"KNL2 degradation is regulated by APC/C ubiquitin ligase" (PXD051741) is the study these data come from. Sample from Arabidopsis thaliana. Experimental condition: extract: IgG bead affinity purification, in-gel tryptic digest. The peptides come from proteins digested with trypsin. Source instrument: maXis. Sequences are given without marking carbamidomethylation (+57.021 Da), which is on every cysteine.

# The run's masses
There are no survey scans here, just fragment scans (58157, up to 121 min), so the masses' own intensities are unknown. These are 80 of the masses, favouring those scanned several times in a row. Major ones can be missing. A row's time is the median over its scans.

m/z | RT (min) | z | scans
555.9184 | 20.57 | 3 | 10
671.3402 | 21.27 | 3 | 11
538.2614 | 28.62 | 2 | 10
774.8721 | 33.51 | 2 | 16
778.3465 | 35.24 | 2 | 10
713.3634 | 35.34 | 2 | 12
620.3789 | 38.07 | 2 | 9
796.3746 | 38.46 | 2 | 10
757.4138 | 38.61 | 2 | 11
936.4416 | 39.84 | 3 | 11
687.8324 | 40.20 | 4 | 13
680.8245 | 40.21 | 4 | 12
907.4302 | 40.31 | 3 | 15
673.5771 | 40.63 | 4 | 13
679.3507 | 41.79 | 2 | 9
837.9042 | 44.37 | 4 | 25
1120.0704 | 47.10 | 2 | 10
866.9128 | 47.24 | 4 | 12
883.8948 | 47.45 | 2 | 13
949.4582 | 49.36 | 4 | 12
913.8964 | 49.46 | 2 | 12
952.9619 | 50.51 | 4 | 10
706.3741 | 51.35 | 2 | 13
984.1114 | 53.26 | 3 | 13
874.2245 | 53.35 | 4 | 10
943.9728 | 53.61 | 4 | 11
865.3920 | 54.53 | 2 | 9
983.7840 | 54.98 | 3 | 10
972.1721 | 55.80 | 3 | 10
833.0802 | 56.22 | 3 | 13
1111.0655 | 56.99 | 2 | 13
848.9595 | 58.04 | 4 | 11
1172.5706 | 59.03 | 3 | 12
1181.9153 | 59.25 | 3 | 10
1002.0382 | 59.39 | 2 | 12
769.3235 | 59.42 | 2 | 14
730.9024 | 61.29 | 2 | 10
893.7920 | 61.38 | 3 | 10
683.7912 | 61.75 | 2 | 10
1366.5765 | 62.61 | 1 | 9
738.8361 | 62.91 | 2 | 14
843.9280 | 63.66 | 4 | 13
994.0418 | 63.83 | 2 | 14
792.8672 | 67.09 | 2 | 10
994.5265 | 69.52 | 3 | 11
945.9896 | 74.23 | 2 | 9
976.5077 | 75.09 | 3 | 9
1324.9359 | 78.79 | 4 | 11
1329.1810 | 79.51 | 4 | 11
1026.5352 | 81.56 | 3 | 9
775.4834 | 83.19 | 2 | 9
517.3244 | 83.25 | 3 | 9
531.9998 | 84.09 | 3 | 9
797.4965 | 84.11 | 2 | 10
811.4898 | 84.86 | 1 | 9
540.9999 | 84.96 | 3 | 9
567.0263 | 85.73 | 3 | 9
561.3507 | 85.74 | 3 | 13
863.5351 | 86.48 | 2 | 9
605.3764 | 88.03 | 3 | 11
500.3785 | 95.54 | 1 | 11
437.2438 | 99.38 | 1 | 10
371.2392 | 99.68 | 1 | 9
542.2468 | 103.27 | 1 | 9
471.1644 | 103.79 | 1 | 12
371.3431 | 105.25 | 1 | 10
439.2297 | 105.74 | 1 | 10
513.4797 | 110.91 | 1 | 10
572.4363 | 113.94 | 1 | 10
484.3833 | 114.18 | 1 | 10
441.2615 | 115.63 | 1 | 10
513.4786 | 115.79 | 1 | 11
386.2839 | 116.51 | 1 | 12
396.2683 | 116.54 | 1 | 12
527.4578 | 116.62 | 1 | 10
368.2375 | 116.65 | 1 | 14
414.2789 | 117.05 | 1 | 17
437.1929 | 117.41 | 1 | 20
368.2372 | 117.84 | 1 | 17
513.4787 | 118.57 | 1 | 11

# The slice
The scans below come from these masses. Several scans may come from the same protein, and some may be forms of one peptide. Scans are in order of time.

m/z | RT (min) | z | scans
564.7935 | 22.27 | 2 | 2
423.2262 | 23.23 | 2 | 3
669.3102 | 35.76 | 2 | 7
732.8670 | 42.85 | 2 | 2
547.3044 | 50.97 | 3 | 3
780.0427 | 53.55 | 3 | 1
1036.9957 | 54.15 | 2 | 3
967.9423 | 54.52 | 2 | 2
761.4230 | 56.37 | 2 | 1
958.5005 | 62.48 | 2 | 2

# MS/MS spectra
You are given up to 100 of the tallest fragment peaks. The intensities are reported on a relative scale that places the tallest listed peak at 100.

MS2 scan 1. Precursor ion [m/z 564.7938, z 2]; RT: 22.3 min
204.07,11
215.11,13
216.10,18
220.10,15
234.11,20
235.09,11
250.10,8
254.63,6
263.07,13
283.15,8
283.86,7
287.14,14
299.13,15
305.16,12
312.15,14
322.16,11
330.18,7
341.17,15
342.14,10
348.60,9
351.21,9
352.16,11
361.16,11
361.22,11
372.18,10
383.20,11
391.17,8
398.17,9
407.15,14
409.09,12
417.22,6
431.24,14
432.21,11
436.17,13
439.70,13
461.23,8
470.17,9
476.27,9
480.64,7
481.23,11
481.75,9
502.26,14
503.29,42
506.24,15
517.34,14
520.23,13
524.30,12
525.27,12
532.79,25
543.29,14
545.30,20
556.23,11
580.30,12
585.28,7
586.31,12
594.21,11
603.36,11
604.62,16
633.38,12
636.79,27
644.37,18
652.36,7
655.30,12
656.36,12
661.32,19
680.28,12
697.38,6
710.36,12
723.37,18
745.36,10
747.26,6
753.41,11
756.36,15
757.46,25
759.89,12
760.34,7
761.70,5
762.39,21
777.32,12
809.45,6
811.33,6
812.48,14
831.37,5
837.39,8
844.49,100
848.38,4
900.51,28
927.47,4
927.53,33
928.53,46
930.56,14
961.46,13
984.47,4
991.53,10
Annotated peaks: y3 +QER 432.21, y4 +L 545.30, y5 +V 644.37, y6 +L 757.46, y7 +S 844.49, y8 +M(+15.99) 991.53, b6 697.38, y2-17 287.14, y8-64 927.53, b4-18(2+) 234.11
Best hit: HM(+15.99)SLVLQER
Estimated confidence: secure, 99%
From: Nuclear pore complex protein NUP160 (NUP160, Q9C811)

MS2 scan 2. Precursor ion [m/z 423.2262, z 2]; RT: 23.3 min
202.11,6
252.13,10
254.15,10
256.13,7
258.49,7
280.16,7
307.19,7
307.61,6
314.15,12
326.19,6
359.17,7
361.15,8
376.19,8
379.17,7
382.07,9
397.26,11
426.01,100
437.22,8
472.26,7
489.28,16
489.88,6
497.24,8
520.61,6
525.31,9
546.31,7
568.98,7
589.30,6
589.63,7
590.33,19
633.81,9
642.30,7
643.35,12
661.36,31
Annotated peaks: y4 489.28, y5 +T 590.33, b3 +SAP 256.13, y4-17 472.26
Best hit: SAPTGEKR
Estimated confidence: outside chance, 35%
From: Aluminum activated malate transporter family protein (AXX17_At5g45060, A0A178UK00), if the peptide is right

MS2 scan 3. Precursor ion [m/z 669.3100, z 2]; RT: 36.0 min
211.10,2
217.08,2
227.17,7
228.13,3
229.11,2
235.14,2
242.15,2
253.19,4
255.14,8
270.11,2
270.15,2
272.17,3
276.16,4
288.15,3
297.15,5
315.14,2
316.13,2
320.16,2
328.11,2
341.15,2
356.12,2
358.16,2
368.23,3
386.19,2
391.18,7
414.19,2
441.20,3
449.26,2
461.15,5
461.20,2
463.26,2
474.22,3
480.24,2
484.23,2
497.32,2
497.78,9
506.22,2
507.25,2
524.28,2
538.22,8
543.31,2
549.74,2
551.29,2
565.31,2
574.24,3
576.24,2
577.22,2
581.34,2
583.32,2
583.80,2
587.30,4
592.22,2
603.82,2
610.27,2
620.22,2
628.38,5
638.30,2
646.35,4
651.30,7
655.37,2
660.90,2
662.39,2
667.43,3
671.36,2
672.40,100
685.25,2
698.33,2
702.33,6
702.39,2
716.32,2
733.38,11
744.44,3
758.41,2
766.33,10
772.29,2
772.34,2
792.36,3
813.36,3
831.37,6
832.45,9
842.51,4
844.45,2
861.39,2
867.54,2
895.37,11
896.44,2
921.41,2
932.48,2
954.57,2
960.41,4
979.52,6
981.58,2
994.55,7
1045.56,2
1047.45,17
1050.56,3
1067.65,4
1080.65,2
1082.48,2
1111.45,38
Annotated peaks: no ion series assigned
Best hit: no peptide assigned

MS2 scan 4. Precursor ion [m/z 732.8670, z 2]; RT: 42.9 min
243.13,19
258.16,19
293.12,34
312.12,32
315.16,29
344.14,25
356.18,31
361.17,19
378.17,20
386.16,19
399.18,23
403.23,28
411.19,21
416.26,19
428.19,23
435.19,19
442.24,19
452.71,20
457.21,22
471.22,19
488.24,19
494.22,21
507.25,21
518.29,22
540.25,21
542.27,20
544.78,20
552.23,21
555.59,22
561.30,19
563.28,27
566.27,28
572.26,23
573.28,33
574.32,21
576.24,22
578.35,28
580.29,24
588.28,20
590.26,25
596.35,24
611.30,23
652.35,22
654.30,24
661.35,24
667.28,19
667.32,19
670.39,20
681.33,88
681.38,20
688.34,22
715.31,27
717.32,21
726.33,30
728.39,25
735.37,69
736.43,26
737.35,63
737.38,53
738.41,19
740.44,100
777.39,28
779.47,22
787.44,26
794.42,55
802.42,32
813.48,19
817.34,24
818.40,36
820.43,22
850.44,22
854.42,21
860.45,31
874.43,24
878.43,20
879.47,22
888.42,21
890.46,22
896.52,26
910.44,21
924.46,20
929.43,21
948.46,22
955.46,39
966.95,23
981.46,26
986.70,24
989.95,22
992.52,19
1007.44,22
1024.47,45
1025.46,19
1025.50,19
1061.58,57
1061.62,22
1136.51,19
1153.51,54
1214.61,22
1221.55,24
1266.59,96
Annotated peaks: y6 681.33, y7 +I 794.42, y9 +DD 1024.47, y10 +E 1153.51, y11 +L 1266.59, b9 955.46, y7-17 777.39, y9-17 1007.44
Best hit: VVLEDDIGNTSFR
Estimated confidence: secure, 99%
From: Endoribonuclease Dicer homolog 2 (At3g03300, Q3EBC8)

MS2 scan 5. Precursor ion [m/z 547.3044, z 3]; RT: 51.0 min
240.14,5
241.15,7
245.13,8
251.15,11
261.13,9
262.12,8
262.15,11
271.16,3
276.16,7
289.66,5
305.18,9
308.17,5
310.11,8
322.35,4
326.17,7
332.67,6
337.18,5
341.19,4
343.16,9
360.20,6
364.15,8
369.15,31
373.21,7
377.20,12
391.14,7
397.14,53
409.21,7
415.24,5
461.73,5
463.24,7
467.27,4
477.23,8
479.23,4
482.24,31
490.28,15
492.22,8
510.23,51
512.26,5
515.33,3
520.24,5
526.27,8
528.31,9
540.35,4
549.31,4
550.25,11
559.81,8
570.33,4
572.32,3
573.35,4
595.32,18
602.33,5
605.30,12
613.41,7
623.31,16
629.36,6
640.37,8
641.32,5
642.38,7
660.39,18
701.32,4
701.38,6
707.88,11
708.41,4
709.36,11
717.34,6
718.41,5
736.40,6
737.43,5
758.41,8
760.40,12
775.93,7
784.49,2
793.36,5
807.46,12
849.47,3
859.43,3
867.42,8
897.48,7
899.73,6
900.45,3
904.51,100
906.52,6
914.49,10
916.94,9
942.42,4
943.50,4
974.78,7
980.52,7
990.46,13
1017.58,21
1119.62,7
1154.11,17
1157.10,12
Annotated peaks: y2 +EK 276.16, y3 +T 377.20, y4 +L 490.28, y6 +IG 660.39, y7 +F 807.46, y8 +P 904.51, b6 623.31, b7 +L 736.40, b9 +PF 980.52, y6-18 642.38, b6-18 605.30, a6 595.32, a7 708.41, internal GHL 308.17, internal DGH 310.11, internal SDGH 397.14, internal PFIGLT 629.36
Best hit: ILSDGHLPFIGLTEK
Estimated confidence: secure, 99%
From: Nuclear pore complex protein NUP160 (NUP160, Q9C811)

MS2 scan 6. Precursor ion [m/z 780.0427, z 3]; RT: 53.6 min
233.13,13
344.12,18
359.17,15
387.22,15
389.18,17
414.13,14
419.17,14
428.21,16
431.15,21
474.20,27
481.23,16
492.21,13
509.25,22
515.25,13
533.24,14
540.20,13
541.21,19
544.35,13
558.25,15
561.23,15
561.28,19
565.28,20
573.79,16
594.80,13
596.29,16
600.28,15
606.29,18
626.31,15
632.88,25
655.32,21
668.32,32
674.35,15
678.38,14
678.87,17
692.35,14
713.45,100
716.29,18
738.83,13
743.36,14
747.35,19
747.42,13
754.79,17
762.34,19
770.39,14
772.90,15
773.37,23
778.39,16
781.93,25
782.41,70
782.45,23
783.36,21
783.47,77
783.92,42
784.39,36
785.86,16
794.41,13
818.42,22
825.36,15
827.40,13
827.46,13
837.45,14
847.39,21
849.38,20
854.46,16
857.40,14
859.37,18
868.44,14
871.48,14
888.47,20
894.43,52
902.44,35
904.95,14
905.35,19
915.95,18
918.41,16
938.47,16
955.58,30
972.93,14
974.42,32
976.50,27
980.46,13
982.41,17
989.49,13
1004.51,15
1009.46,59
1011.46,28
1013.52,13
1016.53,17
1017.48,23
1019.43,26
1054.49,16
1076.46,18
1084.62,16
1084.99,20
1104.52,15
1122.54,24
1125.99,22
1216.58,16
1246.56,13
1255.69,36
Annotated peaks: y9 894.43, y10 +D 1009.46, y11 +L 1122.54, b5 492.21, b13 1216.58, y11-18 1104.52, b5-18 474.20
Best hit: EAGFSPATTGPSILDGSTSSAAWK
Estimated confidence: uncertain, 60%
From: Nuclear pore complex protein NUP160 (NUP160, Q9C811), if the peptide is right

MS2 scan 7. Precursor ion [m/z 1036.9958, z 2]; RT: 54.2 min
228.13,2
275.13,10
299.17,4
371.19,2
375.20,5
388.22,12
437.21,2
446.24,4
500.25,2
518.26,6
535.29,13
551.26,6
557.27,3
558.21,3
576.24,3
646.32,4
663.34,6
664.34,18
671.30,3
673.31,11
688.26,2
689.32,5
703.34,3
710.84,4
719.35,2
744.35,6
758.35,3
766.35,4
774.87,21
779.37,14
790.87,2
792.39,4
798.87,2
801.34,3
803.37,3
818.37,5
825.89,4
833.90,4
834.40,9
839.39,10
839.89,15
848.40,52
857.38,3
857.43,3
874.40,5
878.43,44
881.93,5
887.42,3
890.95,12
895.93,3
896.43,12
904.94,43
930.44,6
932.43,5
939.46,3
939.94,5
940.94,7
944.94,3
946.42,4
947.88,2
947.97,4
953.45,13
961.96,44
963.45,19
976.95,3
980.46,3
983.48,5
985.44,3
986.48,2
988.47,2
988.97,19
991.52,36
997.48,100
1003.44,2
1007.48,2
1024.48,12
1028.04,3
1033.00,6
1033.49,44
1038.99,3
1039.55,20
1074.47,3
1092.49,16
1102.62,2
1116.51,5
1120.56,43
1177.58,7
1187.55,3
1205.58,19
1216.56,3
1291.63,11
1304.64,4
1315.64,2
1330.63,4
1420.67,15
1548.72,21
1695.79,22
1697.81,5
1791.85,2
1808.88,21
Annotated peaks: y6 673.31, y7 +A 744.35, y9 +EL 986.48, y12 +VTE 1315.64, b7 758.35, b8 +V 857.43, b11 +TEE 1216.56
Best hit: SEEAVEIVTEELAPEEGNK
Estimated confidence: uncertain, 55%
From: Protein PLASTID MOVEMENT IMPAIRED 1-RELATED 1 (PMIR1, F4K5K6), if the peptide is right

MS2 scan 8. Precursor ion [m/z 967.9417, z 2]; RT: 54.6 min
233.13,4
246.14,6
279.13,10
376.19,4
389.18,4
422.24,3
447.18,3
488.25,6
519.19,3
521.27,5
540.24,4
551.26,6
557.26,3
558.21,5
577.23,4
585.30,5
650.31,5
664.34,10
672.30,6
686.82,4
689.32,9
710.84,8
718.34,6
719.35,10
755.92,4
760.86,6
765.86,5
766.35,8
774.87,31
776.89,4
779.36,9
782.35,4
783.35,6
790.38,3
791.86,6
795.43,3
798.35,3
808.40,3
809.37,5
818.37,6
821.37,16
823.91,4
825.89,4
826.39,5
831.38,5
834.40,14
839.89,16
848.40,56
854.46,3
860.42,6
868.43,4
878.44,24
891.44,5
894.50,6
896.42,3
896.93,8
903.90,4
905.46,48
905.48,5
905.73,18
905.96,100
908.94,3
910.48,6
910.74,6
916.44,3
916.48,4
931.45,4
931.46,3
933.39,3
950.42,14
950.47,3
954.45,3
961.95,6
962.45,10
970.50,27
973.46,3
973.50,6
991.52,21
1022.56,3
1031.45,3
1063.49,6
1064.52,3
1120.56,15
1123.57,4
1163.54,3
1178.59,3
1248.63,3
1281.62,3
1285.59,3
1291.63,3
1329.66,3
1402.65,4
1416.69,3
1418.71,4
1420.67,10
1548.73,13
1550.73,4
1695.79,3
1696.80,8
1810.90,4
Annotated peaks: y3 +FQK 422.24, y4 +Y 585.30, y7 +PIV 894.50, y8 +Q 1022.56, y10 +CF 1329.66, y11 +S 1416.69, b5 519.19
Best hit: SDGCVSCFQPIVYFQK
Estimated confidence: probable, 90%
From: Nuclear pore complex protein NUP160 (NUP160, Q9C811)

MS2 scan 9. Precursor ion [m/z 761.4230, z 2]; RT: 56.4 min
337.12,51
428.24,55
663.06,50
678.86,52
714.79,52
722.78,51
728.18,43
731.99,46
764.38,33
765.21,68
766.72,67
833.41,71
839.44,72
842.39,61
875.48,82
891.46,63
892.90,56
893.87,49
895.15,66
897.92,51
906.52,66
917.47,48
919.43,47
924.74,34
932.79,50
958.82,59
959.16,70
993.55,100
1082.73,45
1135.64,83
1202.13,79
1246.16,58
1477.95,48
Annotated peaks: y8 906.52, y9 +S 993.55, y11 +AA 1135.64, b10 917.47
Best hit: VTSVAASPGFIFLGR
Estimated confidence: probable, 90%
From: Nuclear pore complex protein NUP160 (NUP160, Q9C811)

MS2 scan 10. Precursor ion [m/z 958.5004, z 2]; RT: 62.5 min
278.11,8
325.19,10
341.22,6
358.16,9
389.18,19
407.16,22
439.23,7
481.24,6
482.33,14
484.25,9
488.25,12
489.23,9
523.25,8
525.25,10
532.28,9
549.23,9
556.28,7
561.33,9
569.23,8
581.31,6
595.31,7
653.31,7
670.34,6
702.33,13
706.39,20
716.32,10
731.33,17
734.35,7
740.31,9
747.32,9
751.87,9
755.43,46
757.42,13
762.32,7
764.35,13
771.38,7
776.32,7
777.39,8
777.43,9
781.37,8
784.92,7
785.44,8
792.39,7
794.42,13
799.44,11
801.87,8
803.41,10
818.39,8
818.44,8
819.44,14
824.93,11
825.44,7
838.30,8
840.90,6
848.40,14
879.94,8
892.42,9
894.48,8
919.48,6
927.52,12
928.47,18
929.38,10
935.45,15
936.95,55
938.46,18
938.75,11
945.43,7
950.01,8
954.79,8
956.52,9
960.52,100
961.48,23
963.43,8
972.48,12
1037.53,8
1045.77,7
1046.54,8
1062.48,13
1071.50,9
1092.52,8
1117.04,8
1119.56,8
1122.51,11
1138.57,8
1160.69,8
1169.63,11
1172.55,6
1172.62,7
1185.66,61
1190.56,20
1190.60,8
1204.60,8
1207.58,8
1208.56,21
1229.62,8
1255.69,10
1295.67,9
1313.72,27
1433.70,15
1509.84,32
Annotated peaks: y10 1185.66, y12 +GA 1313.72, y14 +PV 1509.84, y14(2+) 755.43, b2 +NY 278.11, b3 +E 407.16, b7 731.33
Best hit: NYEPVGAPMLSLIQVER
Estimated confidence: probable, 90%
From: Protein PLASTID MOVEMENT IMPAIRED 1-RELATED 1 (PMIR1, F4K5K6)

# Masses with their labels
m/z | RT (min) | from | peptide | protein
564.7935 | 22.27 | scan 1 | HM(+15.99)SLVLQER | NUP160
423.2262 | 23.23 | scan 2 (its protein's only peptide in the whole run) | SAPTGEKR (only a guess) | Aluminum activated malate transporter family protein (A0A178UK00), if the peptide is right (rests on one peptide)
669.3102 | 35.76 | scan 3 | unknown | -
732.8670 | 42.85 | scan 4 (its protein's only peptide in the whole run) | VVLEDDIGNTSFR | At3g03300 (rests on one peptide)
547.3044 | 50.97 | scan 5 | ILSDGHLPFIGLTEK | NUP160
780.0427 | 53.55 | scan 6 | EAGFSPATTGPSILDGSTSSAAWK (uncertain) | NUP160, if the peptide is right
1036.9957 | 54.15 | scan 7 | SEEAVEIVTEELAPEEGNK (uncertain) | PMIR1, if the peptide is right
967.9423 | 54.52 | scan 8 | SDGCVSCFQPIVYFQK | NUP160
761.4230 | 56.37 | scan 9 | VTSVAASPGFIFLGR | NUP160
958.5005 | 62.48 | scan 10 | NYEPVGAPMLSLIQVER | PMIR1

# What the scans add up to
- Scans 1, 5, 8 and 9: 4 peptides of Nuclear pore complex protein NUP160 (NUP160, Q9C811). These scans cover residues 174-204, 1076-1090 and 1149-1157 of its 1495 residues. Scan 6 may belong here too.